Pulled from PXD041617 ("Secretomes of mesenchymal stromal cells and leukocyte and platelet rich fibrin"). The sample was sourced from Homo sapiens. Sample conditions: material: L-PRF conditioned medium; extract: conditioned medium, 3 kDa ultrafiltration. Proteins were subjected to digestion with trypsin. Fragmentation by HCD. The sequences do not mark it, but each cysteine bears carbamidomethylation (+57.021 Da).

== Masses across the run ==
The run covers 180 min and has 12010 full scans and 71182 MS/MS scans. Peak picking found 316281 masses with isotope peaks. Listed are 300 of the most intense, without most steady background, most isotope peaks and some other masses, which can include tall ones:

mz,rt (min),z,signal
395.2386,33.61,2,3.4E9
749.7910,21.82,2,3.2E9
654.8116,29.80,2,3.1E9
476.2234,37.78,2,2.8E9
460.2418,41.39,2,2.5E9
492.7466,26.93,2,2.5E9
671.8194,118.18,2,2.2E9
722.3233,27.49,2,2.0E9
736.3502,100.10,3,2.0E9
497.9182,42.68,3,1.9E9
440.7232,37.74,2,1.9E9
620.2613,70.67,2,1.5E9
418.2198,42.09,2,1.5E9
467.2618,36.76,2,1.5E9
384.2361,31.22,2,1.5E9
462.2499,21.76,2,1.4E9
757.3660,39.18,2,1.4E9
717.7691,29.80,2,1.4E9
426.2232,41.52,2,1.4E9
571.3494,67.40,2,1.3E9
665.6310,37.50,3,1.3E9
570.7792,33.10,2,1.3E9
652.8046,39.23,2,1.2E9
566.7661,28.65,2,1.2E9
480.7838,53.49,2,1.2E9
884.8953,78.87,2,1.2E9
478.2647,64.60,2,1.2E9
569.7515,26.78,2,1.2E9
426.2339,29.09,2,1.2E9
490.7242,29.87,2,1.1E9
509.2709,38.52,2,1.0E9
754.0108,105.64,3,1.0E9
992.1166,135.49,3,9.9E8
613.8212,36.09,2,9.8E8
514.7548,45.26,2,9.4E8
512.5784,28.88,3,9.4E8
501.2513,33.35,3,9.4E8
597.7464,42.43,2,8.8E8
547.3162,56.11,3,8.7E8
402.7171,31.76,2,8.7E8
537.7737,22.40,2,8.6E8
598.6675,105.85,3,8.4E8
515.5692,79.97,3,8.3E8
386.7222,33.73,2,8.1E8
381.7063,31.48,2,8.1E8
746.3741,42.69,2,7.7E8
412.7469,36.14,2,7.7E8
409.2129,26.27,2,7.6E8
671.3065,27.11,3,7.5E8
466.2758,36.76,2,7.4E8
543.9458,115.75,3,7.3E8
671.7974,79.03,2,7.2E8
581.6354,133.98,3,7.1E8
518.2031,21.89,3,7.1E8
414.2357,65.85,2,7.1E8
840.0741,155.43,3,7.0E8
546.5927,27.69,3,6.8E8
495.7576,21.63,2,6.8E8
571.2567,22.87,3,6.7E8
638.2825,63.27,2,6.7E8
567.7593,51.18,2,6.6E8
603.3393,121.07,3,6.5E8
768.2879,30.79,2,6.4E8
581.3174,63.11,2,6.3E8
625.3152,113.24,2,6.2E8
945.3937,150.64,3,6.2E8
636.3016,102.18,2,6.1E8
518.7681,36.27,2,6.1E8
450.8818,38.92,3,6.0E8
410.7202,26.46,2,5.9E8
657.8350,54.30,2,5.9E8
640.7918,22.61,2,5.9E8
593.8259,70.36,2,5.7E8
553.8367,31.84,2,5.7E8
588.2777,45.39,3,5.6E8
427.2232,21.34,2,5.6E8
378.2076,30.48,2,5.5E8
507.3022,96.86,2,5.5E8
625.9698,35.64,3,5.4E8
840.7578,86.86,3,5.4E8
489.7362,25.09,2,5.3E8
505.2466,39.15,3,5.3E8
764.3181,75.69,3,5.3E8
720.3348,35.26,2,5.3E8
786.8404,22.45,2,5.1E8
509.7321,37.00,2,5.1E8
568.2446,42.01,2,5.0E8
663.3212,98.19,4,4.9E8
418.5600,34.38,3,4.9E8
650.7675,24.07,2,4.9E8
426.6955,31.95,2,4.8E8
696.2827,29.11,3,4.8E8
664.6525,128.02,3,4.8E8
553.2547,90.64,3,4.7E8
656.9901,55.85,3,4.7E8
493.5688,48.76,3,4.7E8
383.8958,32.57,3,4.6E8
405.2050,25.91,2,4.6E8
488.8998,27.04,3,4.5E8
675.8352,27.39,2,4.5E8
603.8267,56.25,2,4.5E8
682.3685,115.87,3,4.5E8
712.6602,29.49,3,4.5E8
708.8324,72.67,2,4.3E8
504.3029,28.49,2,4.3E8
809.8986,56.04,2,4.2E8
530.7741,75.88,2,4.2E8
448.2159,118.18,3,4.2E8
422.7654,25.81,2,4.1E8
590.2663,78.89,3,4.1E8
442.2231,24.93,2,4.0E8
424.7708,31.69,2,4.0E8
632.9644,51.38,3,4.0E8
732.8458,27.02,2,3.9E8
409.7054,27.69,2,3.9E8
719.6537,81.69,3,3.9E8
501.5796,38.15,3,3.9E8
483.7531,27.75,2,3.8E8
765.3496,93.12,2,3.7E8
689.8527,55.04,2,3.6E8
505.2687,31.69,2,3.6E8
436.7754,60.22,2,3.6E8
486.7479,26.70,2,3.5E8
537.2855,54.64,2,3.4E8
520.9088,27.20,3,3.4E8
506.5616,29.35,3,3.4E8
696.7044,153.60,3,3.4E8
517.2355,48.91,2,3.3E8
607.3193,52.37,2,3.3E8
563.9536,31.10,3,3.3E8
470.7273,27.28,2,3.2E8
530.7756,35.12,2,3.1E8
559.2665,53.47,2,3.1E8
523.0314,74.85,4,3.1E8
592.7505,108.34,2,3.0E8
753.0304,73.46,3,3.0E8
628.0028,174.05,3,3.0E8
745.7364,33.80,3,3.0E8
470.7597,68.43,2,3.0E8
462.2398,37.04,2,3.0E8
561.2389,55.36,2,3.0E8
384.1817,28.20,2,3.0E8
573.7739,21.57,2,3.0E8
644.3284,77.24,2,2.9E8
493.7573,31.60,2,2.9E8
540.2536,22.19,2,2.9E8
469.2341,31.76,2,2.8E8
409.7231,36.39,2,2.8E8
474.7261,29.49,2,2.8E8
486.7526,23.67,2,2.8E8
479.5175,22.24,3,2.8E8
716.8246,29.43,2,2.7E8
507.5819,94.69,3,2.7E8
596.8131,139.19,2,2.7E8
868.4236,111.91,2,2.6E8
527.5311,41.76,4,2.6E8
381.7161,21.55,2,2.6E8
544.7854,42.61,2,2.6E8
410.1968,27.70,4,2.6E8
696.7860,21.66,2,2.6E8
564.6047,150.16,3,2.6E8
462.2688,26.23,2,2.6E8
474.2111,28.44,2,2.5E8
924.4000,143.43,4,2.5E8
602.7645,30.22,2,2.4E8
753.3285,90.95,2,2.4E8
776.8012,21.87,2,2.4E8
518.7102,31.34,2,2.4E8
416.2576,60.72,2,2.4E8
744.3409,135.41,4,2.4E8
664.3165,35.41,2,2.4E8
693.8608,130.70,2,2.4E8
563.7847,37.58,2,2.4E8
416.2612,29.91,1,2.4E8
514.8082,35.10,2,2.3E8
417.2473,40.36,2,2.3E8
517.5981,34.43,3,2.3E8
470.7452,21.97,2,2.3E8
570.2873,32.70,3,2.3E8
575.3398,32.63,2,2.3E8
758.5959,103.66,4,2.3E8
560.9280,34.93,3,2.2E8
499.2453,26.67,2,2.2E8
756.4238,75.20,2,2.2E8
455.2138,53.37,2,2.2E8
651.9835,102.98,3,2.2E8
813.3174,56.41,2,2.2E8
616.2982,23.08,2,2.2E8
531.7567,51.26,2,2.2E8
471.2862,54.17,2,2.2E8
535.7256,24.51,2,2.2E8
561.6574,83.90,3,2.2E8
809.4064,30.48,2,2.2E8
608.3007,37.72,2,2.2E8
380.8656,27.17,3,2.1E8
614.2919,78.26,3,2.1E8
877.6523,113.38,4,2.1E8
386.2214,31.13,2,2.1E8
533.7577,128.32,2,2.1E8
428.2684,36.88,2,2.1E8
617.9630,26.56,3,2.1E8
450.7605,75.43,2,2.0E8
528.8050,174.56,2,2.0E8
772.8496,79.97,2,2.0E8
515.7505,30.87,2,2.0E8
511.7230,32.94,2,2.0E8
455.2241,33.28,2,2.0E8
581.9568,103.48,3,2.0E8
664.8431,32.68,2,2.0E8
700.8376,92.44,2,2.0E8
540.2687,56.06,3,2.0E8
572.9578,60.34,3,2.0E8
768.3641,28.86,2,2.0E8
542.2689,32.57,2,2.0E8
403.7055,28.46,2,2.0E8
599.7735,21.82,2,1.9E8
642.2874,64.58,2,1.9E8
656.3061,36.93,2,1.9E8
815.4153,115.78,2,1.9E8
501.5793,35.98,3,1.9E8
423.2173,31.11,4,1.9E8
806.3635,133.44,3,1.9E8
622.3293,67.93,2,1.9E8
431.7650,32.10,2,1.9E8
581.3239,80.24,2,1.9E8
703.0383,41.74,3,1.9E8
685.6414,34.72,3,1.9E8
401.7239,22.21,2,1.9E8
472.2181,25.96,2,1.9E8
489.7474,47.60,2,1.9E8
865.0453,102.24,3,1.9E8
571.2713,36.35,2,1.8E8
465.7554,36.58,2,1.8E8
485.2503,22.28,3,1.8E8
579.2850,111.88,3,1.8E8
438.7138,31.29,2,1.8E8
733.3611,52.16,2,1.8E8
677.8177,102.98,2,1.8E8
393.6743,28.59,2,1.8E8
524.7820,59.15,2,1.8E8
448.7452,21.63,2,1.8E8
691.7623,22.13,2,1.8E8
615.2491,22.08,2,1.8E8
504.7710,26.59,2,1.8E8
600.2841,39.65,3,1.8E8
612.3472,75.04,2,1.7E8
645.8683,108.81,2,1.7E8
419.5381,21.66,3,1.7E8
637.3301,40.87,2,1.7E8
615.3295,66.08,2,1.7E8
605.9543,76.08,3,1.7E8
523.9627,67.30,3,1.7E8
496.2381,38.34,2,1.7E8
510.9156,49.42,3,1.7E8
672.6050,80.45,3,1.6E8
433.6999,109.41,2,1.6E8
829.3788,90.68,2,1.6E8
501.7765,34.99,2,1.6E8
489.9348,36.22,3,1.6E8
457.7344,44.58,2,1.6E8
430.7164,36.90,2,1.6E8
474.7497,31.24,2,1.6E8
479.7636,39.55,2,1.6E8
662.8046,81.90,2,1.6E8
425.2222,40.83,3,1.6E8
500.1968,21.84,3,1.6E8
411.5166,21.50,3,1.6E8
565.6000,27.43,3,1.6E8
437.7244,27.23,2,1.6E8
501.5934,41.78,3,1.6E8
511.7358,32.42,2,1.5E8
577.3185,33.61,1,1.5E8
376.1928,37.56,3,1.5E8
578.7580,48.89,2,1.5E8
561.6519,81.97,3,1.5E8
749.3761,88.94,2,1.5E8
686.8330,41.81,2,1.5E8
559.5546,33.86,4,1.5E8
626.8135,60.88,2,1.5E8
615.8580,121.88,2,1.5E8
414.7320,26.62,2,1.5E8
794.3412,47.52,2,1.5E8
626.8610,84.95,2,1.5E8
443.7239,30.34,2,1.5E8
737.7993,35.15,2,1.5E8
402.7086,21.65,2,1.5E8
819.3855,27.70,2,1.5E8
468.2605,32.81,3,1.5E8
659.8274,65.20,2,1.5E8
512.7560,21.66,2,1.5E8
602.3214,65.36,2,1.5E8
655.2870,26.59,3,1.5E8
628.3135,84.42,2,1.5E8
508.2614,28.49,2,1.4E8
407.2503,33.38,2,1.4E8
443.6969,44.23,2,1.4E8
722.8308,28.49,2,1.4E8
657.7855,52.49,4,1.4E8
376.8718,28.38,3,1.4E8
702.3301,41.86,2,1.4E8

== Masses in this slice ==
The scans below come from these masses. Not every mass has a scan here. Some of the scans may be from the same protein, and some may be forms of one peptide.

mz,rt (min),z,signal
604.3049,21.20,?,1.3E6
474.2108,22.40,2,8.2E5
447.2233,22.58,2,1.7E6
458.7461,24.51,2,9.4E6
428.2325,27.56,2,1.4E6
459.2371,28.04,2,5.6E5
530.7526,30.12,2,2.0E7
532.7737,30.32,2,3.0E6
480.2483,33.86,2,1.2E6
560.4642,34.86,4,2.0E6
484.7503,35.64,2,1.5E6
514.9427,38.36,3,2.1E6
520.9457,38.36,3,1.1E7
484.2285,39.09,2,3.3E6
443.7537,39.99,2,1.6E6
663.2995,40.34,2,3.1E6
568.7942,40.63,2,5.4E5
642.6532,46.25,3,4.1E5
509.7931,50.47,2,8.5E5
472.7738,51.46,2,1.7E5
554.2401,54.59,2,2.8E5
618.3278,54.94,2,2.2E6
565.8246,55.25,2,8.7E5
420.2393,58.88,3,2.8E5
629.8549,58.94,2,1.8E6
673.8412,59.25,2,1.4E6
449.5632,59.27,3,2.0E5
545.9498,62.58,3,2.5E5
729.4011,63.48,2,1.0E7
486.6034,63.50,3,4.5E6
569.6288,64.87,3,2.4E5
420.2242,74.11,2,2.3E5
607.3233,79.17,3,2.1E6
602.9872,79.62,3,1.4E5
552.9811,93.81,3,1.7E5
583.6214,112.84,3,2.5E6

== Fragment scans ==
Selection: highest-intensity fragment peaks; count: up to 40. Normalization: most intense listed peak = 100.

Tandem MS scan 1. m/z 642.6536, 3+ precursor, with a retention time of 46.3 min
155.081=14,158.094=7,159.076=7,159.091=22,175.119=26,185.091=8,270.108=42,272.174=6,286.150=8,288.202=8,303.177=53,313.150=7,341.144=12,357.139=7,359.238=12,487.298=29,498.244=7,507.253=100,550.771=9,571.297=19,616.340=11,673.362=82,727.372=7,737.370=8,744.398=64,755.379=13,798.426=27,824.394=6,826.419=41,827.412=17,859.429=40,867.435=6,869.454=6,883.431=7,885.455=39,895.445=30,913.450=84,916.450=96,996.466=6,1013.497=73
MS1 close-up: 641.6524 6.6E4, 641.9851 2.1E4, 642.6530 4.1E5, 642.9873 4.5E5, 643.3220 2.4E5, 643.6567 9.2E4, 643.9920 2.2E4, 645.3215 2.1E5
Assigned peaks: 175.119 [y1]; 288.202 [y2]; 359.238 [y3]; 487.298 [y4]; 616.340 [y5]; 673.362 [y6]; 744.398 [y7]; 859.429 [y8]; 916.450 [y9]; 1013.497 [y10]; 507.253 [y10(2+)]; 550.771 [y11(2+)]; 571.297 [b4]; 286.150 [b4(2+)]; 755.379 [b6]; 826.419 [b7]; 913.450 [b8]; 158.094 [y1-NH3]; 727.372 [y7-NH3]; 996.466 [y10-NH3]; 498.244 [y10-H2O(2+)]; 737.370 [b6-H2O]; 895.445 [b8-H2O]; 272.174 [a2]; 798.426 [a7]; 885.455 [a8]; 155.081 [internal PG]; 159.076 [internal SA]; 185.091 [internal PS]; 270.108 [internal PGD]; 313.150 [internal ASPG]; 341.144 [internal PGDA]; 357.139 [internal SPGD]; 159.091 [immonium W]
Leading candidate: WLRDPSASPGDAGEQAIR - very strong, 99%
From: Vinculin (VCL, P18206)

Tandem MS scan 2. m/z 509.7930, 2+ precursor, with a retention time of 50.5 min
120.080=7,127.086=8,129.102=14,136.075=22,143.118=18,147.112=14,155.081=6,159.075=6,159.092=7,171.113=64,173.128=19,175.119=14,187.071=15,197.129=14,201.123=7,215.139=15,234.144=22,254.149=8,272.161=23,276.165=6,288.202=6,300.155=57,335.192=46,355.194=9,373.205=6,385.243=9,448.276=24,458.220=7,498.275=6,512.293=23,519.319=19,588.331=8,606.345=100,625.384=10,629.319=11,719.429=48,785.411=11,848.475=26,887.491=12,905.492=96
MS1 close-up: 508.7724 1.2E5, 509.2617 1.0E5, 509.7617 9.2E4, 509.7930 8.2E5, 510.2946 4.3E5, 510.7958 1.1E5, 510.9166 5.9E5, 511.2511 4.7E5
Assigned peaks: 147.112 [y1]; 234.144 [y2]; 335.192 [y3]; 448.276 [y4]; 606.345 [y6]; 719.429 [y7]; 848.475 [y8]; 905.492 [y9]; 171.113 [b2]; 300.155 [b3]; 129.102 [y1-H2O]; 588.331 [y6-H2O]; 143.118 [a2]; 272.161 [a3]; 159.075 [internal SA]; 173.128 [internal IS-CO]; 187.071 [internal GE]; 197.129 [internal LT-H2O]; 201.123 [internal IS]; 215.139 [internal LT]; 373.205 [internal SALT]; 385.243 [internal ISAL]
Leading candidate: LGEISALTSK - very strong, 99%
From: Vinculin (VCL, P18206)

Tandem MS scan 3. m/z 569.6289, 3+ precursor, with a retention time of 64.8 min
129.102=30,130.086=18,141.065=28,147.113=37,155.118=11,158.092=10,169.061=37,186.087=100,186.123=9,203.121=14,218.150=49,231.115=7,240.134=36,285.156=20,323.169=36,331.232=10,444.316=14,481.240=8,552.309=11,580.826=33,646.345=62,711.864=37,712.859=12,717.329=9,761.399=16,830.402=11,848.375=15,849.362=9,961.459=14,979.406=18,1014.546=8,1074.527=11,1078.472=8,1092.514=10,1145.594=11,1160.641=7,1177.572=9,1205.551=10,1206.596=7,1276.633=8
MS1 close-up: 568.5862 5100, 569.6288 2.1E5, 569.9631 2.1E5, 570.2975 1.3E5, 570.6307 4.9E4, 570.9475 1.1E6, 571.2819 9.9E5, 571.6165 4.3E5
Assigned peaks: 147.113 [y1]; 218.150 [y2]; 331.232 [y3]; 444.316 [y4]; 552.309 [y9(2+)]; 1160.641 [y10]; 580.826 [y10(2+)]; 646.345 [y11(2+)]; 711.864 [y12(2+)]; 761.399 [y13(2+)]; 186.087 [b2]; 285.156 [b3]; 129.102 [y1-H2O]; 130.086 [y1-NH3]; 169.061 [b2-NH3]; 158.092 [a2]; 203.121 [internal VM-CO]; 231.115 [internal VM]
Leading candidate: ANVMMGPYRQDLLAK - very strong, 99%
From: Vinculin (VCL, P18206)

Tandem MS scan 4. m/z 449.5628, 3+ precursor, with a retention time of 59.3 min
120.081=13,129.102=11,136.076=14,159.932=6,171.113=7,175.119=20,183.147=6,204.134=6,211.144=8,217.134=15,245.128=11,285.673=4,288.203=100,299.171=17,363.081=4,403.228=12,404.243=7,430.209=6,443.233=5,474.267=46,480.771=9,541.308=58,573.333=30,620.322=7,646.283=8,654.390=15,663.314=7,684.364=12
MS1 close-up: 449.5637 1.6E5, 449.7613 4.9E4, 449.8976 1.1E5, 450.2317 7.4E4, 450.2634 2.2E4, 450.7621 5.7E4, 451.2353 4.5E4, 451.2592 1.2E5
Assigned peaks: 175.119 [y1]; 288.203 [y2]; 403.228 [y3]; 474.267 [y4]; 573.333 [y5]; 171.113 [b2]; 299.171 [b3]; 430.209 [b4]; 646.283 [b6]; 684.364 [y6-NH3]
Leading candidate: LGQMTDQVADLR - very strong, 99%
From: Vinculin (VCL, P18206)

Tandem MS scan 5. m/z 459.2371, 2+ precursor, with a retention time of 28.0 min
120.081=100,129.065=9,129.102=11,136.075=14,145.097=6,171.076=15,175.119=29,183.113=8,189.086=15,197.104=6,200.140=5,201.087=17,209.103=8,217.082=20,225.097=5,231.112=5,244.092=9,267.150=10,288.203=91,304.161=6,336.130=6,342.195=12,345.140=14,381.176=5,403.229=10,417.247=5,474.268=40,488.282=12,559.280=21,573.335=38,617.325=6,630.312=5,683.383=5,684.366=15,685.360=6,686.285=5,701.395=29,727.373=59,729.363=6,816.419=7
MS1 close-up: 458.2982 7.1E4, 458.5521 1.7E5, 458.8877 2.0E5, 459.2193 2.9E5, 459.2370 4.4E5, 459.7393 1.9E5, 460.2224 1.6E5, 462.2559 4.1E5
Against scan 4, the neutral mass is about 429.21 Da lighter. The peaks in common include scan 4's y1, y2, y3, y4 and y5. Moved by the same mass: that scan's b6 to 217.082 (b2 here).
Assigned peaks: 175.119 [y1]; 288.203 [y2]; 403.229 [y3]; 474.268 [y4]; 573.335 [y5]; 701.395 [y6]; 816.419 [y7]; 217.082 [b2]; 345.140 [b3]; 683.383 [y6-H2O]; 684.366 [y6-NH3]; 342.195 [y6-H2O(2+)]; 189.086 [a2]; 244.092 [internal DQ]
Leading candidate: TDQVADLR - very strong, 99%
From: Vinculin (VCL, P18206)

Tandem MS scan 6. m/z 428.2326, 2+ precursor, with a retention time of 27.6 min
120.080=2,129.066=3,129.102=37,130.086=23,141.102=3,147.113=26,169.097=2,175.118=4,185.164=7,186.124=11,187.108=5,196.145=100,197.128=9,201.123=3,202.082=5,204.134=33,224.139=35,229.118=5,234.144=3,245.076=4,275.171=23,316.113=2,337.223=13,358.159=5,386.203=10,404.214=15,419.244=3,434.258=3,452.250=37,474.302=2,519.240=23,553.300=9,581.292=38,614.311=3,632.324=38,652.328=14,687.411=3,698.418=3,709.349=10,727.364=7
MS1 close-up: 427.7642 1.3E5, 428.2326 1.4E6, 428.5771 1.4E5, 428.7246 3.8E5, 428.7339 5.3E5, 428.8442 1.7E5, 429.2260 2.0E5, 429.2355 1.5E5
Assigned peaks: no ion series assigned
Leading candidate: unidentified

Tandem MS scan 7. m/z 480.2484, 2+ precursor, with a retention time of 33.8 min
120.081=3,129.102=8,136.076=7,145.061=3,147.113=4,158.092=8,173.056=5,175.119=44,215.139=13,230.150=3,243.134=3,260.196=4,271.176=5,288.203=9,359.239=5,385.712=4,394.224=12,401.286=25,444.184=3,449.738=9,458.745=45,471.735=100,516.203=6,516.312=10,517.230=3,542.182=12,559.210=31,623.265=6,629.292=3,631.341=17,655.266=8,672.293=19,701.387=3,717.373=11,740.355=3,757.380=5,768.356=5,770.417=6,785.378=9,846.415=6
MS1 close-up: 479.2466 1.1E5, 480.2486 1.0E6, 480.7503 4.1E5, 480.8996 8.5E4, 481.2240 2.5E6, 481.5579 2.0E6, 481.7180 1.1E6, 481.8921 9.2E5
Assigned peaks: 175.119 [y1]; 288.203 [y2]; 401.286 [y3]; 516.312 [y4]; 631.341 [y5]; 394.224 [y6(2+)]; 173.056 [b1]; 444.184 [b3]; 559.210 [b4]; 672.293 [b5]; 785.378 [b6]; 158.092 [y1-NH3]; 271.176 [y2-NH3]; 770.417 [y6-NH3]; 385.712 [y6-NH3(2+)]; 542.182 [b4-NH3]; 655.266 [b5-NH3]; 768.356 [b6-NH3]; 145.061 [a1]; 757.380 [a6]; 471.735 [prec-NH3(2+)]
Leading candidate: (carb)-ERDDILR - strong, 85%
From: Vinculin (VCL, P18206)

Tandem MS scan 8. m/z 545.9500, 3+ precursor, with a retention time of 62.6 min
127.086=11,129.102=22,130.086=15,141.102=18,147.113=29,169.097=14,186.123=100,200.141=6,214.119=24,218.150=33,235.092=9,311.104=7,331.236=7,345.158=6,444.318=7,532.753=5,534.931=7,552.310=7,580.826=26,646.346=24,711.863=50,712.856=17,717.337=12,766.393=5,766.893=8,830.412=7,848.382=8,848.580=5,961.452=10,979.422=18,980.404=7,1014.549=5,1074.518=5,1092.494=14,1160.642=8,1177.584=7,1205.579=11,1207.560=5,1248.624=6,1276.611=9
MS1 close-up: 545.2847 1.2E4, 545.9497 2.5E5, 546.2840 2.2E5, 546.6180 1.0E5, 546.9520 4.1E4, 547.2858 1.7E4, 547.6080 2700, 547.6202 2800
Against scan 3, the neutral mass is about 71.04 Da lighter. Shared peaks include that scan's y2, y3, y4, y9(2+), y10, y10(2+), y11(2+) and y12(2+). Moved by the same mass: that scan's b3 to 214.119 (b2 here).
Assigned peaks: 147.113 [y1]; 218.150 [y2]; 331.236 [y3]; 444.318 [y4]; 552.310 [y9(2+)]; 1160.642 [y10]; 580.826 [y10(2+)]; 646.346 [y11(2+)]; 711.863 [y12(2+)]; 214.119 [b2]; 345.158 [b3]; 129.102 [y1-H2O]; 130.086 [y1-NH3]; 200.141 [y2-H2O]; 186.123 [a2]
Leading candidate: NVMMGPYRQDLLAK - very strong, 99%
From: Vinculin (VCL, P18206)

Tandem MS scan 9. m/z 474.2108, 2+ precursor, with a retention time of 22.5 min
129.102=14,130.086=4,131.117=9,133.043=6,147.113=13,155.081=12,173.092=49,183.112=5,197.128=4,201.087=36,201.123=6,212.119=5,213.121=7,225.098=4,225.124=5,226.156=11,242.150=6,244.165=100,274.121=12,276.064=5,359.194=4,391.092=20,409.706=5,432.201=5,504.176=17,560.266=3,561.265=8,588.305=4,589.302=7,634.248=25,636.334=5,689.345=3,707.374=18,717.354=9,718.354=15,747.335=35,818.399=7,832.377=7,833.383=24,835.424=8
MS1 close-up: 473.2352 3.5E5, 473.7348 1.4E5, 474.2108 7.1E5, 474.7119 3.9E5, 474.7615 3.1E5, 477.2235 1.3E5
Assigned peaks: 147.113 [y1]; 244.165 [y2]; 359.194 [y3]; 634.248 [y5]; 747.335 [y6]; 201.087 [b2]; 129.102 [y1-H2O]; 130.086 [y1-NH3]; 226.156 [y2-H2O]; 173.092 [a2]; 274.121 [internal LC]; 276.064 [internal CD]; 391.092 [internal CDD]; 504.176 [internal LCDD]; 133.043 [immonium C(cam)]
Leading candidate: AELCDDPK - very strong, 99%
From: Vinculin (VCL, P18206)

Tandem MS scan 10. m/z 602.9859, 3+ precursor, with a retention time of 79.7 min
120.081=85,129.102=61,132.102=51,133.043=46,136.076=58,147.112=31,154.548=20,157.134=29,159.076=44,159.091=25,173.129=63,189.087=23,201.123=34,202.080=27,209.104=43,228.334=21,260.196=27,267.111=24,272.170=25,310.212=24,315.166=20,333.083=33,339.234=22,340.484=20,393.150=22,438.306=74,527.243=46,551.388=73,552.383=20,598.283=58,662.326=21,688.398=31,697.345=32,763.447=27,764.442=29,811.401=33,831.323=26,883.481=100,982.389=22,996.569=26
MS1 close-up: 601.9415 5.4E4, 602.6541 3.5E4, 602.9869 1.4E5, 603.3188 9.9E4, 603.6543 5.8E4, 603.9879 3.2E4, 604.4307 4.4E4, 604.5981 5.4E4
Assigned peaks: 132.102 [y1]; 527.243 [y4]; 598.283 [y5]; 697.345 [y6]; 811.401 [y7]; 339.234 [b3]; 438.306 [b4]; 551.388 [b5]; 883.481 [b8]; 996.569 [b9]; 310.212 [internal PLV]; 333.083 [internal CGD]; 133.043 [immonium C(cam)]
Leading candidate: KPLVLCGDLNVAHEEI - very strong, 99%
From: DNA repair nuclease/redox regulator APEX1 (APEX1, P27695)

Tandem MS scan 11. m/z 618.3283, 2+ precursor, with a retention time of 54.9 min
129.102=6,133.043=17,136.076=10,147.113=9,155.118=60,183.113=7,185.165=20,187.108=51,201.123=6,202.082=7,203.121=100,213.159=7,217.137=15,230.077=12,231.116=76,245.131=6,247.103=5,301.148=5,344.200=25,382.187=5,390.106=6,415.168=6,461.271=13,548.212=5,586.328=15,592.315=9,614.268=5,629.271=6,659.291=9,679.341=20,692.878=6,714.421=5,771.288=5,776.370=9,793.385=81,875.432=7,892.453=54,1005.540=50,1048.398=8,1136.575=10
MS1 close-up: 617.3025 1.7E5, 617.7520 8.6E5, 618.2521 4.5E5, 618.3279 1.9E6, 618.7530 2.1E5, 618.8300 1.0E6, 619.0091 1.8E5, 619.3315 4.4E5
Assigned peaks: 147.113 [y1]; 461.271 [y4]; 592.315 [y5]; 679.341 [y6]; 793.385 [y7]; 892.453 [y8]; 1005.540 [y9]; 1136.575 [y10]; 231.116 [b2]; 344.200 [b3]; 129.102 [y1-H2O]; 875.432 [y8-NH3]; 203.121 [a2]; 183.113 [internal TV-H2O]; 185.165 [internal LV-CO]; 201.123 [internal TV]; 202.082 [internal NS]; 213.159 [internal LV]; 217.137 [internal ML-CO]; 245.131 [internal ML]; 301.148 [internal VNS]
Leading candidate: VMLVNSMNTVK - very strong, 99%
From: Vinculin (VCL, P18206)

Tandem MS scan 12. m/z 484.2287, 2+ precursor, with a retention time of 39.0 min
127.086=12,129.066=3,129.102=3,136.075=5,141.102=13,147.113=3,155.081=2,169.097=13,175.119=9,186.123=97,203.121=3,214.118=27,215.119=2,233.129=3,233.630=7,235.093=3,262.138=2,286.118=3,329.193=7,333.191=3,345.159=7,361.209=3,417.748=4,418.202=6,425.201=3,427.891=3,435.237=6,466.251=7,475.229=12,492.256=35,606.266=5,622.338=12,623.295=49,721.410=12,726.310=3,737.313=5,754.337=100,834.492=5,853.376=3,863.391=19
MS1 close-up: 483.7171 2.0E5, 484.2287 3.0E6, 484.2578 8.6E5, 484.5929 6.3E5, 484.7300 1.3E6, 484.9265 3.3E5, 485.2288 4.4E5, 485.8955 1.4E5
Compared with scan 8, the neutral mass is about 668.39 Da lighter. The peaks in common include that scan's b2 and b3. Shifted by that mass: scan 8's y10 to 492.256 (y4 here).
Assigned peaks: 175.119 [y1]; 435.237 [y3]; 492.256 [y4]; 623.295 [y5]; 754.337 [y6]; 214.118 [b2]; 345.159 [b3]; 606.266 [y5-NH3]; 737.313 [y6-NH3]; 186.123 [a2]; 127.086 [internal GP-CO]; 155.081 [internal GP]; 136.075 [immonium Y]
Leading candidate: NVMMGPYR - very strong, 99%
From: Vinculin (VCL, P18206)

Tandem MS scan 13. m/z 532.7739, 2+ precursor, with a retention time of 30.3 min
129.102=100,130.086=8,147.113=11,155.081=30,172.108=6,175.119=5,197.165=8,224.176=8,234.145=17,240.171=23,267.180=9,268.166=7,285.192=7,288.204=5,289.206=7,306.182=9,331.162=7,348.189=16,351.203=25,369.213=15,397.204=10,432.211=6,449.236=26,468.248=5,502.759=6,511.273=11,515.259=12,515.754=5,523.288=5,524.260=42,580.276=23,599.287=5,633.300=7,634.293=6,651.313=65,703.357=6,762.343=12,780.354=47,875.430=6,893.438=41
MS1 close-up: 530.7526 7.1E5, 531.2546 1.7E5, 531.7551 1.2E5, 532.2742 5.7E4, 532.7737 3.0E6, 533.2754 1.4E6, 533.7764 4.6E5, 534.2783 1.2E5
Assigned peaks: 147.113 [y1]; 234.145 [y2]; 348.189 [y3]; 449.236 [y4]; 580.276 [y5]; 651.313 [y6]; 780.354 [y7]; 893.438 [y8]; 172.108 [b1]; 285.192 [b2]; 129.102 [y1-H2O]; 130.086 [y1-NH3]; 331.162 [y3-NH3]; 432.211 [y4-NH3]; 633.300 [y6-H2O]; 762.343 [y7-H2O]; 875.430 [y8-H2O]; 267.180 [b2-H2O]; 268.166 [b2-NH3]; 397.204 [b3-NH3]; 468.248 [b4-NH3]; 599.287 [b5-NH3]; 524.260 [prec-NH3(2+)]
Leading candidate: (carb)-KLEAMTNSK - strong, 90%
From: Vinculin (VCL, P18206)

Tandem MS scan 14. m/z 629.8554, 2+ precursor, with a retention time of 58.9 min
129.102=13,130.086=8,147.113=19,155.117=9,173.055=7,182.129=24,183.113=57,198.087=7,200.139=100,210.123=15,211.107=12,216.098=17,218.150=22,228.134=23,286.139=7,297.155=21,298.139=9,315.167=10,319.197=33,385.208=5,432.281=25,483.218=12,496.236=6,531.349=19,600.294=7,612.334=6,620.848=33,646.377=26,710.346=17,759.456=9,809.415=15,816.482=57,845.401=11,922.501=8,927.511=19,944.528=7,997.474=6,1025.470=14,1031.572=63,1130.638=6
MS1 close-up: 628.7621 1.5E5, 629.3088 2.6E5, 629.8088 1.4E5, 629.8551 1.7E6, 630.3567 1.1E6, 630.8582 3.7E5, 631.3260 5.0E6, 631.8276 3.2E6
Assigned peaks: 147.113 [y1]; 218.150 [y2]; 319.197 [y3]; 432.281 [y4]; 531.349 [y5]; 646.377 [y6]; 759.456 [y7]; 816.482 [y8]; 1031.572 [y10]; 1130.638 [y11]; 228.134 [b2]; 315.167 [b3]; 129.102 [y1-H2O]; 130.086 [y1-NH3]; 927.511 [y9-NH3]; 210.123 [b2-H2O]; 211.107 [b2-NH3]; 297.155 [b3-H2O]; 298.139 [b3-NH3]; 483.218 [b5-NH3]; 710.346 [b7-H2O]; 809.415 [b8-H2O]; 922.501 [b9-H2O]; 200.139 [a2]; 620.848 [prec-H2O(2+)]; 198.087 [internal SQ-H2O]; 216.098 [internal SQ]; 286.139 [internal GLD]; 385.208 [internal GLDV]
Leading candidate: QVSQGLDVLTAK - very strong, 99%
From: Vinculin (VCL, P18206)

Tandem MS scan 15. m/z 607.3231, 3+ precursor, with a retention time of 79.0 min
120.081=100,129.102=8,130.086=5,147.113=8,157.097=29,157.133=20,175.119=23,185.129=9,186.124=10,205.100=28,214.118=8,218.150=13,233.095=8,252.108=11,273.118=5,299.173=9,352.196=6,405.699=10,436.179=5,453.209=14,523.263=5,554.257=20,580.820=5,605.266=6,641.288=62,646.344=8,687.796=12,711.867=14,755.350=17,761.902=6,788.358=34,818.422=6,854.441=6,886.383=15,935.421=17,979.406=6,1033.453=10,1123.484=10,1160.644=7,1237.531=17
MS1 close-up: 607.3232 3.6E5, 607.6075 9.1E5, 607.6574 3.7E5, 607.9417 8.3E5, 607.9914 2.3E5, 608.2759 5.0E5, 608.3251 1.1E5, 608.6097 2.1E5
Compared with scan 3, the neutral mass is about 113.08 Da heavier. The peaks in common include that scan's y1, y2, y10, y10(2+), y11(2+) and y12(2+). Moved by the same mass: that scan's b2 to 299.173 (b3 here).
Assigned peaks: 147.113 [y1]; 218.150 [y2]; 1160.644 [y10]; 580.820 [y10(2+)]; 646.344 [y11(2+)]; 711.867 [y12(2+)]; 818.422 [y14(2+)]; 185.129 [b2]; 299.173 [b3]; 129.102 [y1-H2O]; 130.086 [y1-NH3]; 157.133 [a2]
Leading candidate: LANVMMGPYRQDLLAK - strong, 90%
From: Vinculin (VCL, P18206)

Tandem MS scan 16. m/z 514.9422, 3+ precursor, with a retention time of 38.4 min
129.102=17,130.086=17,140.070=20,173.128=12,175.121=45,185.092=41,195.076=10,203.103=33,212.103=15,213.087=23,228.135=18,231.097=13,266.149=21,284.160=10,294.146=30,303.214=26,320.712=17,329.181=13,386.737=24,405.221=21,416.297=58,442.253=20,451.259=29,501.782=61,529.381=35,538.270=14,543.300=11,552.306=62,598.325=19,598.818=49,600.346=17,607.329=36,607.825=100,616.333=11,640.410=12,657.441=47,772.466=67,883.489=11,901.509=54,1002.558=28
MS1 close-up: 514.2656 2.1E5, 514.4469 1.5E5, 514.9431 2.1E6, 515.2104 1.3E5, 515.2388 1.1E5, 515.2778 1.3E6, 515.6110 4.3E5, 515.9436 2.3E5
Assigned peaks: 175.121 [y1]; 303.214 [y2]; 416.297 [y3]; 529.381 [y4]; 657.441 [y5]; 772.466 [y6]; 386.737 [y6(2+)]; 901.509 [y7]; 451.259 [y7(2+)]; 1002.558 [y8]; 501.782 [y8(2+)]; 552.306 [y9(2+)]; 616.333 [y10(2+)]; 213.087 [b2]; 640.410 [y5-NH3]; 320.712 [y5-NH3(2+)]; 442.253 [y7-H2O(2+)]; 543.300 [y9-H2O(2+)]; 607.329 [y10-H2O(2+)]; 607.825 [y10-NH3(2+)]; 195.076 [b2-H2O]; 294.146 [b3-H2O]; 185.092 [a2]; 284.160 [a3]; 203.103 [internal TT]; 228.135 [internal VQ]; 231.097 [internal TE]; 329.181 [internal TVQ]
Leading candidate: (pyro)-ETVQTTEDQILKR - moderate, 70%
From: Vinculin (VCL, P18206), if the peptide is right

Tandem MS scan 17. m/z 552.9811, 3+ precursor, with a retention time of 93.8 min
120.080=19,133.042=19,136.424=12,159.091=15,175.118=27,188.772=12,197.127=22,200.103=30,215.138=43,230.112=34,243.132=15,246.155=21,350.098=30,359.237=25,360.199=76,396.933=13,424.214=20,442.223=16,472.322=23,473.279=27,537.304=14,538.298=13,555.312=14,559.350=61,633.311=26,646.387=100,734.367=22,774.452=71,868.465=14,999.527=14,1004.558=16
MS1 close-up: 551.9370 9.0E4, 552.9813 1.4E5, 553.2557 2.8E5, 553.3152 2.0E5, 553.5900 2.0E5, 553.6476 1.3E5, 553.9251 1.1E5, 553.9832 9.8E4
Assigned peaks: 175.118 [y1]; 246.155 [y2]; 359.237 [y3]; 472.322 [y4]; 559.350 [y5]; 646.387 [y6]; 774.452 [y7]; 243.132 [b2]; 442.223 [b4]; 555.312 [b5]; 424.214 [b4-H2O]; 537.304 [b5-H2O]; 215.138 [a2]; 200.103 [internal AQ]; 230.112 [internal TQ]
Leading candidate: ELAQLVTQQSSLIAR - very strong, 99%
From: Angiopoietin-related protein 6 (ANGPTL6, Q8NI99)

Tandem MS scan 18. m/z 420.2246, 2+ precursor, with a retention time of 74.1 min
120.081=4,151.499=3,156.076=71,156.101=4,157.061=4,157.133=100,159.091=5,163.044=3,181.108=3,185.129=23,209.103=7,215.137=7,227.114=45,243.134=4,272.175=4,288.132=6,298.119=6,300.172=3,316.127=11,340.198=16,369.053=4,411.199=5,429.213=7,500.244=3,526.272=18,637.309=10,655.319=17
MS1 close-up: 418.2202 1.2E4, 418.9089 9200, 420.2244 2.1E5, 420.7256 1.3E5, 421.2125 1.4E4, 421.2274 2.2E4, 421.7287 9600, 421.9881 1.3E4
Assigned peaks: 156.076 [y1]; 227.114 [y2]; 340.198 [y3]; 526.272 [y4]; 655.319 [y5]; 185.129 [b2]; 500.244 [b4]; 209.103 [y2-H2O]; 637.309 [y5-H2O]; 157.133 [a2]; 215.137 [internal LE-CO]; 243.134 [internal LE]; 272.175 [internal WL-CO]; 288.132 [internal EW-CO]; 298.119 [internal EW-H2O]; 300.172 [internal WL]; 316.127 [internal EW]; 411.199 [internal LEW-H2O]; 429.213 [internal LEW]; 159.091 [immonium W]
Leading candidate: ALEWLAH - very strong, 99%
From: Immunoglobulin heavy variable 2-26 (IGHV2-26, A0A0B4J1V2)

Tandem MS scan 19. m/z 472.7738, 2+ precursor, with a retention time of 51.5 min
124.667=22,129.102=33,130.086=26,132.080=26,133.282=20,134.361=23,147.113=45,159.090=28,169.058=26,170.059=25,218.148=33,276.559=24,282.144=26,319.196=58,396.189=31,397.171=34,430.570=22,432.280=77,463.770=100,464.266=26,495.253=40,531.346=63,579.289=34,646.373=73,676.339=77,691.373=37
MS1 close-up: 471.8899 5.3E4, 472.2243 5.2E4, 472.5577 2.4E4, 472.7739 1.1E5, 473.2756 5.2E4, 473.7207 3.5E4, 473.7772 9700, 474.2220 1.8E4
Against scan 14, this peptide measures about 314.16 Da lighter. Recurring here: scan 14's y1, y2, y3, y4, y5 and y6.
Assigned peaks: 147.113 [y1]; 218.148 [y2]; 319.196 [y3]; 432.280 [y4]; 531.346 [y5]; 646.373 [y6]; 129.102 [y1-H2O]; 130.086 [y1-NH3]; 169.058 [b2-NH3]; 282.144 [b3-NH3]; 396.189 [b4-H2O]; 397.171 [b4-NH3]; 495.253 [b5-H2O]; 463.770 [prec-H2O(2+)]; 464.266 [prec-NH3(2+)]
Leading candidate: QGLDVLTAK - very strong, 99%
From: Vinculin (VCL, P18206)

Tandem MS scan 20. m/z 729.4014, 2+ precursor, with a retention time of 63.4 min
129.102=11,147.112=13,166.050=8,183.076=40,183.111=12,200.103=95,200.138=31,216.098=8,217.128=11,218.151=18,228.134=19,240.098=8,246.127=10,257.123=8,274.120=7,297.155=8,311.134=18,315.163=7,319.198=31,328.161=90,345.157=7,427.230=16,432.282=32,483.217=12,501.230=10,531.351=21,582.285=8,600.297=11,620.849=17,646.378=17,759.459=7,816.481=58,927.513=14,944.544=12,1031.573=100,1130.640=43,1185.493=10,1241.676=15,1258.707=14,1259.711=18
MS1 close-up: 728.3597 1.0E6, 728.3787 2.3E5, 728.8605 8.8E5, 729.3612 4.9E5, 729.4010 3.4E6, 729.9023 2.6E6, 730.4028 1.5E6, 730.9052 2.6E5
Against scan 14, the neutral mass is about 199.09 Da heavier. Shared peaks include scan 14's y3, y4, y5, y6, y7, y8, y10 and y11. Shifted by that mass: scan 14's b2 to 427.230 (b4 here).
Assigned peaks: 147.112 [y1]; 218.151 [y2]; 319.198 [y3]; 432.282 [y4]; 531.351 [y5]; 646.378 [y6]; 759.459 [y7]; 816.481 [y8]; 944.544 [y9]; 1031.573 [y10]; 1130.640 [y11]; 1258.707 [y12]; 200.103 [b2]; 328.161 [b3]; 427.230 [b4]; 129.102 [y1-H2O]; 200.138 [y2-H2O]; 927.513 [y9-NH3]; 1241.676 [y12-NH3]; 620.849 [y12-H2O(2+)]; 183.076 [b2-NH3]; 311.134 [b3-NH3]; 216.098 [internal SQ]; 228.134 [internal QV]; 257.123 [internal QQ]; 1259.711 [y12 13C]
Leading candidate: AQQVSQGLDVLTAK - very strong, 99%
From: Vinculin (VCL, P18206)

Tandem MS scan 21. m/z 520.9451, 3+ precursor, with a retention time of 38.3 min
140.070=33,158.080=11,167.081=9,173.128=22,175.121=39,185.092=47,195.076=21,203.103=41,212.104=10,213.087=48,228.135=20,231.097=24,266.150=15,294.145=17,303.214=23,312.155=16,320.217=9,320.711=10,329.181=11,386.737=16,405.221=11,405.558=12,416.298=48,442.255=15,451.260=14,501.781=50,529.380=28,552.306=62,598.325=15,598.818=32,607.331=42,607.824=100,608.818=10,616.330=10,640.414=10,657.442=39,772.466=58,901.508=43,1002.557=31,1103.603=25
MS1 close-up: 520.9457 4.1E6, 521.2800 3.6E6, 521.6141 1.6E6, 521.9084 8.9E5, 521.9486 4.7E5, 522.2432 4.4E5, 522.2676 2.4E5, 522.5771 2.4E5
Assigned peaks: 175.121 [y1]; 303.214 [y2]; 416.298 [y3]; 529.380 [y4]; 657.442 [y5]; 772.466 [y6]; 386.737 [y6(2+)]; 901.508 [y7]; 451.260 [y7(2+)]; 1002.557 [y8]; 501.781 [y8(2+)]; 1103.603 [y9]; 552.306 [y9(2+)]; 616.330 [y10(2+)]; 231.097 [b2]; 640.414 [y5-NH3]; 320.711 [y5-NH3(2+)]; 442.255 [y7-H2O(2+)]; 607.331 [y10-H2O(2+)]; 607.824 [y10-NH3(2+)]; 213.087 [b2-H2O]; 312.155 [b3-H2O]; 203.103 [a2]; 228.135 [internal VQ]; 329.181 [internal TVQ]
Leading candidate: ETVQTTEDQILKR - very strong, 99%
From: Vinculin (VCL, P18206)

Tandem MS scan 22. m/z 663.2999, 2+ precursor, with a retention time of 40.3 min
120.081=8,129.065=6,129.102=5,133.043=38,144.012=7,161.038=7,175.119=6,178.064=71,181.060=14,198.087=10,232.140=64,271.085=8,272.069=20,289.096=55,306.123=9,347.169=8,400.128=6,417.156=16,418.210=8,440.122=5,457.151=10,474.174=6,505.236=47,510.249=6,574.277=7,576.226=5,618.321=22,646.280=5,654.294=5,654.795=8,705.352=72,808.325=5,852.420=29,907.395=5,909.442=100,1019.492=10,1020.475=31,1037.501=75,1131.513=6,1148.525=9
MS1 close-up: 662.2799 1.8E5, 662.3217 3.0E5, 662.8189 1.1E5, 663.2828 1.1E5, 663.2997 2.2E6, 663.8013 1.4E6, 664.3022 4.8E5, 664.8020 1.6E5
Assigned peaks: 175.119 [y1]; 909.442 [y6]; 1037.501 [y7]; 289.096 [b2]; 417.156 [b3]; 1019.492 [y7-H2O]; 1020.475 [y7-NH3]; 510.249 [y7-H2O(2+)]; 1148.525 [y8-NH3]; 574.277 [y8-H2O(2+)]; 271.085 [b2-H2O]; 272.069 [b2-NH3]; 400.128 [b3-NH3]; 133.043 [a1]; 654.294 [prec-H2O(2+)]; 654.795 [prec-NH3(2+)]; 120.081 [immonium F]
Leading candidate: CQQCDRRFR - weak, 55%
From: Putative zinc finger protein 75C (ZNF75CP, Q92670) (or a close relative), if the peptide is right

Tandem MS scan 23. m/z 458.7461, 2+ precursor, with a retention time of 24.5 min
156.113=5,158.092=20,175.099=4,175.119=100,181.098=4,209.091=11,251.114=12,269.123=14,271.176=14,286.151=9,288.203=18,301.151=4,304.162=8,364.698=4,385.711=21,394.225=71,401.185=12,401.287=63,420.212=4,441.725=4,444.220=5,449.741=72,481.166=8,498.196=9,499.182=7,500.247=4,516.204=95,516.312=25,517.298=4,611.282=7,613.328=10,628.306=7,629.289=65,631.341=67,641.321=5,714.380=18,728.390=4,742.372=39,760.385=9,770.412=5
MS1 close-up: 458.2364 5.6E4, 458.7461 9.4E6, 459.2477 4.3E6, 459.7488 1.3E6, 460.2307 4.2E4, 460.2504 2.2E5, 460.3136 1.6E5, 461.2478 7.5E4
Against scan 7, this peptide measures about 43.00 Da lighter. The peaks in common include that scan's y1, y2, y3, y4, y5 and y6(2+). Shifted by that mass: scan 7's b4 to 516.204, b5 to 629.289, b6 to 742.372.
Assigned peaks: 175.119 [y1]; 288.203 [y2]; 401.287 [y3]; 516.312 [y4]; 631.341 [y5]; 394.225 [y6(2+)]; 286.151 [b2]; 516.204 [b4]; 629.289 [b5]; 742.372 [b6]; 158.092 [y1-NH3]; 271.176 [y2-NH3]; 613.328 [y5-H2O]; 770.412 [y6-NH3]; 385.711 [y6-NH3(2+)]; 269.123 [b2-NH3]; 498.196 [b4-H2O]; 499.182 [b4-NH3]; 611.282 [b5-H2O]; 714.380 [a6]; 449.741 [prec-H2O(2+)]; 500.247 [internal RDDI]
Leading candidate: ERDDILR - very strong, 99%
From: Vinculin (VCL, P18206)

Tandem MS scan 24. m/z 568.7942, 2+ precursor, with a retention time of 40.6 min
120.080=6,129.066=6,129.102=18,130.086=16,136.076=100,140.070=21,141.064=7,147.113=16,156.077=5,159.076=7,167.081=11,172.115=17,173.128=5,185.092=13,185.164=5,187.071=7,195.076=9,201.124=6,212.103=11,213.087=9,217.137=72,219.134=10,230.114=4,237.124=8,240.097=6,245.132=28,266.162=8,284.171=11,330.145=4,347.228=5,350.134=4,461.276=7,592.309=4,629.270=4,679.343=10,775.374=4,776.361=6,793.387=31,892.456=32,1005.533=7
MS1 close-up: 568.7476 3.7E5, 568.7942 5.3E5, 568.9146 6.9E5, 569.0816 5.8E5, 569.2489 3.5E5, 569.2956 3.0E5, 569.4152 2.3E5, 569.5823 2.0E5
Against scan 11, the neutral mass is about 99.07 Da lighter. Shared peaks include scan 11's y1, y4, y5, y6, y7, y8 and y9. Shifted by that mass: scan 11's b3 to 245.132 (b2 here).
Assigned peaks: 147.113 [y1]; 347.228 [y3]; 461.276 [y4]; 592.309 [y5]; 679.343 [y6]; 793.387 [y7]; 892.456 [y8]; 1005.533 [y9]; 245.132 [b2]; 129.102 [y1-H2O]; 130.086 [y1-NH3]; 775.374 [y7-H2O]; 776.361 [y7-NH3]; 217.137 [a2]; 173.128 [internal TV-CO]; 201.124 [internal TV]
Leading candidate: MLVNSMNTVK - very strong, 99%
From: Vinculin (VCL, P18206)

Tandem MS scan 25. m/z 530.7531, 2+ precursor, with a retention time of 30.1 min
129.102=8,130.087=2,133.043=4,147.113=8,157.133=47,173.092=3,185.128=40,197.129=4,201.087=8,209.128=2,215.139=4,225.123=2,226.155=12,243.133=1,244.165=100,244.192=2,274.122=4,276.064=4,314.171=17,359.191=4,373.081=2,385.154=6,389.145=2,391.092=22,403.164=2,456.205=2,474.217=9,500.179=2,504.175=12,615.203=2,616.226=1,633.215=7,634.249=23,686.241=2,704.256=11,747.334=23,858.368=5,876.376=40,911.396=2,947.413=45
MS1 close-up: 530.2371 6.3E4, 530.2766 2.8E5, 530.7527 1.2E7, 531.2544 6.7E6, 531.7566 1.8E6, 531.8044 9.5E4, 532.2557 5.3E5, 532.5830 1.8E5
Relative to scan 9, the neutral mass is about 113.08 Da heavier. The peaks in common include scan 9's y1, y2, y3, y5 and y6. Moved by the same mass: that scan's b2 to 314.171 (b3 here).
Assigned peaks: 147.113 [y1]; 244.165 [y2]; 359.191 [y3]; 474.217 [y4]; 634.249 [y5]; 747.334 [y6]; 876.376 [y7]; 947.413 [y8]; 185.128 [b2]; 314.171 [b3]; 129.102 [y1-H2O]; 130.087 [y1-NH3]; 226.155 [y2-H2O]; 456.205 [y4-H2O]; 858.368 [y7-H2O]; 157.133 [a2]; 173.092 [internal AE-CO]; 201.087 [internal AE]; 215.139 [internal EL-CO]; 225.123 [internal EL-H2O]; 243.133 [internal EL]; 274.122 [internal LC]; 276.064 [internal CD]; 385.154 [internal ELC-H2O]; 389.145 [internal LCD]; 391.092 [internal CDD]; 403.164 [internal ELC]; 504.175 [internal LCDD]; 133.043 [immonium C(cam)]
Leading candidate: IAELCDDPK - very strong, 99%
From: Vinculin (VCL, P18206)

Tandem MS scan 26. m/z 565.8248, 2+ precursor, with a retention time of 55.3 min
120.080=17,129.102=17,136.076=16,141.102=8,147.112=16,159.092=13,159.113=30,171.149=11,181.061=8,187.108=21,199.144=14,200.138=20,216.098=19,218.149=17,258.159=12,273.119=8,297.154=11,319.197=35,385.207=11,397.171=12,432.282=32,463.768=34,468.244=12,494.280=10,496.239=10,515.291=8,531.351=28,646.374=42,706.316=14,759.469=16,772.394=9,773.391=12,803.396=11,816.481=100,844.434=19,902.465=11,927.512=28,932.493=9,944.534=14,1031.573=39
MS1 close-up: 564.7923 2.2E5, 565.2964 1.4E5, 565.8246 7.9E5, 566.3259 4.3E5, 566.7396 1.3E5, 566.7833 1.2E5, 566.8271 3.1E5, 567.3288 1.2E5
Against scan 14, this peptide measures about 128.06 Da lighter. The peaks in common include that scan's y1, y2, y3, y4, y5, y6, y8 and y10. Shifted by that mass: that scan's b3 to 187.108 (b2 here).
Assigned peaks: 147.112 [y1]; 218.149 [y2]; 319.197 [y3]; 432.282 [y4]; 531.351 [y5]; 646.374 [y6]; 816.481 [y8]; 944.534 [y9]; 1031.573 [y10]; 187.108 [b2]; 129.102 [y1-H2O]; 200.138 [y2-H2O]; 927.512 [y9-NH3]; 463.768 [y9-H2O(2+)]; 297.154 [b3-H2O]; 468.244 [b5-NH3]; 159.113 [a2]; 216.098 [internal SQ]; 273.119 [internal SQG]; 385.207 [internal GLDV]
Leading candidate: VSQGLDVLTAK - very strong, 99%
From: Vinculin (VCL, P18206)

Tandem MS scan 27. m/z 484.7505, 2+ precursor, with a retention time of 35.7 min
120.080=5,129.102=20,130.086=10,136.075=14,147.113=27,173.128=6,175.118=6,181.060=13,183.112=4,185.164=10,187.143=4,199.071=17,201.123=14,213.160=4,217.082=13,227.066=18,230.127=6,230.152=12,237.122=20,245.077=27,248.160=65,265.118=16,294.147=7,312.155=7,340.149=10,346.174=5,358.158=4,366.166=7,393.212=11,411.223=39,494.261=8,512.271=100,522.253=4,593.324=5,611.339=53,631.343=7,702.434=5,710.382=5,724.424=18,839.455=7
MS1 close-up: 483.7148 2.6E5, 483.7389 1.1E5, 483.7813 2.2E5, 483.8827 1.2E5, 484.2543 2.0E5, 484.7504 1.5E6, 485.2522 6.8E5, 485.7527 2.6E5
Assigned peaks: 147.113 [y1]; 248.160 [y2]; 411.223 [y3]; 512.271 [y4]; 611.339 [y5]; 724.424 [y6]; 839.455 [y7]; 245.077 [b2]; 358.158 [b3]; 129.102 [y1-H2O]; 130.086 [y1-NH3]; 230.152 [y2-H2O]; 393.212 [y3-H2O]; 494.261 [y4-H2O]; 593.324 [y5-H2O]; 227.066 [b2-H2O]; 340.149 [b3-H2O]; 217.082 [a2]; 173.128 [internal VT-CO]; 183.112 [internal VT-H2O]; 185.164 [internal LV-CO]; 201.123 [internal VT]; 213.160 [internal LV]; 237.122 [internal TY-CO]; 265.118 [internal TY]; 366.166 [internal TYT]; 136.075 [immonium Y]
Leading candidate: EDLVTYTK - very strong, 99%
From: Vinculin (VCL, P18206)

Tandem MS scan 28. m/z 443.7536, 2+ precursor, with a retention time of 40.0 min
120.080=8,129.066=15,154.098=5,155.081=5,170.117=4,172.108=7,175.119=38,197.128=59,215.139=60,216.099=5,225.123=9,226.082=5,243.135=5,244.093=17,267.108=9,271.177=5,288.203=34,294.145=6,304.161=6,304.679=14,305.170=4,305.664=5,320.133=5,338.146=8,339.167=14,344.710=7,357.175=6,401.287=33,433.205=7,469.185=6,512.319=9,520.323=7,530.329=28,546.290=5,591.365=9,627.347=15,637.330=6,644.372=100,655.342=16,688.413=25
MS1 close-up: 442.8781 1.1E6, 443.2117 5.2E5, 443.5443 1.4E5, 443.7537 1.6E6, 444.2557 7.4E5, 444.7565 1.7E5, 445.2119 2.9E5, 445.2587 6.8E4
Assigned peaks: 175.119 [y1]; 288.203 [y2]; 401.287 [y3]; 530.329 [y4]; 644.372 [y5]; 243.135 [b2]; 357.175 [b3]; 271.177 [y2-NH3]; 512.319 [y4-H2O]; 627.347 [y5-NH3]; 225.123 [b2-H2O]; 339.167 [b3-H2O]; 215.139 [a2]; 216.099 [internal NE-CO]; 226.082 [internal NE-H2O]; 244.093 [internal NE]
Leading candidate: EINEIIR - very strong, 99%
From: Vinculin (VCL, P18206)

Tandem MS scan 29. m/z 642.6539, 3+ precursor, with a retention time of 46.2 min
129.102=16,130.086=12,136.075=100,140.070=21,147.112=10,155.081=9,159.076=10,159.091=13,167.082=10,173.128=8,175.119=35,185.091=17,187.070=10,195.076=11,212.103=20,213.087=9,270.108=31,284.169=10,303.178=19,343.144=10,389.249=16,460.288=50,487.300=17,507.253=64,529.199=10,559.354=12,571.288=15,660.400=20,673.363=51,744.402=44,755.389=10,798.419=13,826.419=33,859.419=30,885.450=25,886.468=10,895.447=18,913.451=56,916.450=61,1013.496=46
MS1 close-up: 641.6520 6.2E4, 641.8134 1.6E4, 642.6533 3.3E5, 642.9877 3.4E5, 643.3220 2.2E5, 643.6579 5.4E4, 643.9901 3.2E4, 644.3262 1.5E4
The same precursor as scan 1 and at about the same time. Recurring here: scan 1's y1, y4, y6, y7, y8, y9, y10 and y10(2+).
Assigned peaks: 175.119 [y1]; 487.300 [y4]; 673.363 [y6]; 744.402 [y7]; 859.419 [y8]; 916.450 [y9]; 1013.496 [y10]; 507.253 [y10(2+)]; 571.288 [b4]; 755.389 [b6]; 826.419 [b7]; 913.451 [b8]; 895.447 [b8-H2O]; 798.419 [a7]; 885.450 [a8]; 155.081 [internal PG]; 159.076 [internal SA]; 167.082 [internal PS-H2O]; 185.091 [internal PS]; 187.070 [internal DA]; 213.087 [internal DP]; 270.108 [internal PGD]; 159.091 [immonium W]
Leading candidate: WLRDPSASPGDAGEQAIR - very strong, 99%
From: Vinculin (VCL, P18206)

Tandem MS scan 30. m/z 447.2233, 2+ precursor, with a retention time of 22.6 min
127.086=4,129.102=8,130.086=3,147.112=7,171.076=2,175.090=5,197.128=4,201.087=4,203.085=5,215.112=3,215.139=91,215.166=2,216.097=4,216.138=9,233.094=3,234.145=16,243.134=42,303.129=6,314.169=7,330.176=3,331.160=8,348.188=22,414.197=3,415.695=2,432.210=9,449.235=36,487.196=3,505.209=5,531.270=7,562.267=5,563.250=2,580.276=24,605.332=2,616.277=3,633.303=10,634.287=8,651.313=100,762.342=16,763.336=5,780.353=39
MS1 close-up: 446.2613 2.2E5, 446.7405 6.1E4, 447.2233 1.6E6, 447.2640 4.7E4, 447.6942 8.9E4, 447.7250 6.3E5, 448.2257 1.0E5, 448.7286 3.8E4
Relative to scan 13, this peptide measures about 171.10 Da lighter. Shared peaks include that scan's y1, y2, y3, y4, y5, y6 and y7.
Assigned peaks: 147.112 [y1]; 234.145 [y2]; 348.188 [y3]; 449.235 [y4]; 580.276 [y5]; 651.313 [y6]; 780.353 [y7]; 243.134 [b2]; 314.169 [b3]; 129.102 [y1-H2O]; 130.086 [y1-NH3]; 330.176 [y3-H2O]; 331.160 [y3-NH3]; 432.210 [y4-NH3]; 562.267 [y5-H2O]; 563.250 [y5-NH3]; 633.303 [y6-H2O]; 634.287 [y6-NH3]; 762.342 [y7-H2O]; 763.336 [y7-NH3]; 215.139 [a2]; 175.090 [internal AM-CO]; 201.087 [internal EA]; 203.085 [internal AM]; 216.097 [internal TN]; 233.094 [internal MT]; 303.129 [internal TNS]
Leading candidate: LEAMTNSK - very strong, 99%
From: Vinculin (VCL, P18206)

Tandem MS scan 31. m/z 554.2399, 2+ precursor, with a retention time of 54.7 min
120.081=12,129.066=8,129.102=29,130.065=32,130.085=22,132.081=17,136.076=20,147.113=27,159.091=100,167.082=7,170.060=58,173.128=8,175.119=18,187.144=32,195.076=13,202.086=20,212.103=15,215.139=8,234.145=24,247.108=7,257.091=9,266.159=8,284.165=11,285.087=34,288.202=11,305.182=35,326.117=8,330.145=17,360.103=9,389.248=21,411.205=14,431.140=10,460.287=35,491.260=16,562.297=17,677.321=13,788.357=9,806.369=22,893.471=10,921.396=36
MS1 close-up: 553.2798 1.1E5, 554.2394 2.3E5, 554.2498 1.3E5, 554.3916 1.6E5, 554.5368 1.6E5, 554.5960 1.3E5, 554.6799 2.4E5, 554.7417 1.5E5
Assigned peaks: 147.113 [y1]; 234.145 [y2]; 305.182 [y3]; 491.260 [y4]; 562.297 [y5]; 677.321 [y6]; 806.369 [y7]; 921.396 [y8]; 129.102 [y1-H2O]; 130.085 [y1-NH3]; 788.357 [y7-H2O]; 360.103 [internal DED]; 431.140 [internal DEDA]; 159.091 [immonium W]
Leading candidate: WDEDAWASK - very strong, 99%
From: Vinculin (VCL, P18206)

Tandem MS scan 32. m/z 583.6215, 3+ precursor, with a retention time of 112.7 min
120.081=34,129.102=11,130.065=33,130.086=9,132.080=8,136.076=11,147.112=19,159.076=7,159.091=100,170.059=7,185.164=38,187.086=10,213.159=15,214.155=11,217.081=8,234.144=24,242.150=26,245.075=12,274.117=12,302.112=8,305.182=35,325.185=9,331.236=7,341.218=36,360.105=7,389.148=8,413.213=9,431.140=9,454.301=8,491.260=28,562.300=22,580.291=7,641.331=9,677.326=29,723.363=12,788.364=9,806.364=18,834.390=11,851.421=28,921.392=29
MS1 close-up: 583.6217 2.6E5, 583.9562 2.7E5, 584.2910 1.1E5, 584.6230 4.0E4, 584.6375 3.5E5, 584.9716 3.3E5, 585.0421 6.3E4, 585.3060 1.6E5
Compared with scan 31, the neutral mass is about 641.38 Da heavier. The peaks in common include that scan's y1, y2, y3, y4, y5, y6, y7 and y8.
Assigned peaks: 147.112 [y1]; 234.144 [y2]; 305.182 [y3]; 491.260 [y4]; 562.300 [y5]; 677.326 [y6]; 806.364 [y7]; 921.392 [y8]; 213.159 [b2]; 341.218 [b3]; 454.301 [b4]; 129.102 [y1-H2O]; 130.086 [y1-NH3]; 185.164 [a2]; 159.076 [internal AS]; 214.155 [internal LQ-CO]; 217.081 [internal DE-CO]; 242.150 [internal LQ]; 245.075 [internal DE]; 274.117 [internal SW]; 302.112 [internal WD]; 360.105 [internal DED]; 389.148 [internal SWD]; 431.140 [internal DEDA]; 159.091 [immonium W]
Leading candidate: VLQLTSWDEDAWASK - very strong, 99%
From: Vinculin (VCL, P18206)

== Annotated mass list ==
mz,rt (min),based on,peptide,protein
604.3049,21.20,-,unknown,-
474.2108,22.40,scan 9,AELCDDPK,VCL
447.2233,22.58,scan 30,LEAMTNSK,VCL
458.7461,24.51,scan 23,ERDDILR,VCL
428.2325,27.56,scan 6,unknown,-
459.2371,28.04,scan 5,TDQVADLR,VCL
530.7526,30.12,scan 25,IAELCDDPK,VCL
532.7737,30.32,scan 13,(carb)-KLEAMTNSK,VCL
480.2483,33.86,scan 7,(carb)-ERDDILR,VCL
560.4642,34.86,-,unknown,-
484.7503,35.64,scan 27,EDLVTYTK,VCL
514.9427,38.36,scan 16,(pyro)-ETVQTTEDQILKR (uncertain),"VCL, if the peptide is right"
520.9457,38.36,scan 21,ETVQTTEDQILKR,VCL
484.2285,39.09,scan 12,NVMMGPYR,VCL
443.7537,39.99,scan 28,EINEIIR,VCL
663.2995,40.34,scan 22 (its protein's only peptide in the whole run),CQQCDRRFR (uncertain),"ZNF75CP (or a close relative), if the peptide is right (rests on one peptide)"
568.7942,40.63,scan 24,MLVNSMNTVK,VCL
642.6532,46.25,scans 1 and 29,WLRDPSASPGDAGEQAIR,VCL
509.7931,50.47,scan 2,LGEISALTSK,VCL
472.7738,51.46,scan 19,QGLDVLTAK,VCL
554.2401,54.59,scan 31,WDEDAWASK,VCL
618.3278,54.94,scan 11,VMLVNSMNTVK,VCL
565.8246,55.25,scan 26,VSQGLDVLTAK,VCL
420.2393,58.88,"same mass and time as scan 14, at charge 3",QVSQGLDVLTAK,VCL
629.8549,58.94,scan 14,QVSQGLDVLTAK,VCL
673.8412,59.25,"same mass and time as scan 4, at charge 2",LGQMTDQVADLR,VCL
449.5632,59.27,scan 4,LGQMTDQVADLR,VCL
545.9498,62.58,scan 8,NVMMGPYRQDLLAK,VCL
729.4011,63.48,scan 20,AQQVSQGLDVLTAK,VCL
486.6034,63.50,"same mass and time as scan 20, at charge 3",AQQVSQGLDVLTAK,VCL
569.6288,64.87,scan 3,ANVMMGPYRQDLLAK,VCL
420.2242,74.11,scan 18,ALEWLAH,IGHV2-26
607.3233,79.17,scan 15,LANVMMGPYRQDLLAK,VCL
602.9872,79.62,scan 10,KPLVLCGDLNVAHEEI,APEX1
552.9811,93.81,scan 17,ELAQLVTQQSSLIAR,ANGPTL6
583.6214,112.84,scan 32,VLQLTSWDEDAWASK,VCL

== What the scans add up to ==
- Scans 1, 2, 3, 4, 5, 7, 8, 9, 11, 12, 13, 14, 15, 19, 20, 21, 23, 24, 25, 26, 27, 28, 29, 30, 31 and 32: 24 peptides of Vinculin (VCL, P18206). These scans cover residues 60-72, 155-162, 189-199, 240-261, 283-300, 328-339, 353-366, 373-381, 418-433, 435-444 and 529-544 of its 1134 residues. Scan 16 may belong here too.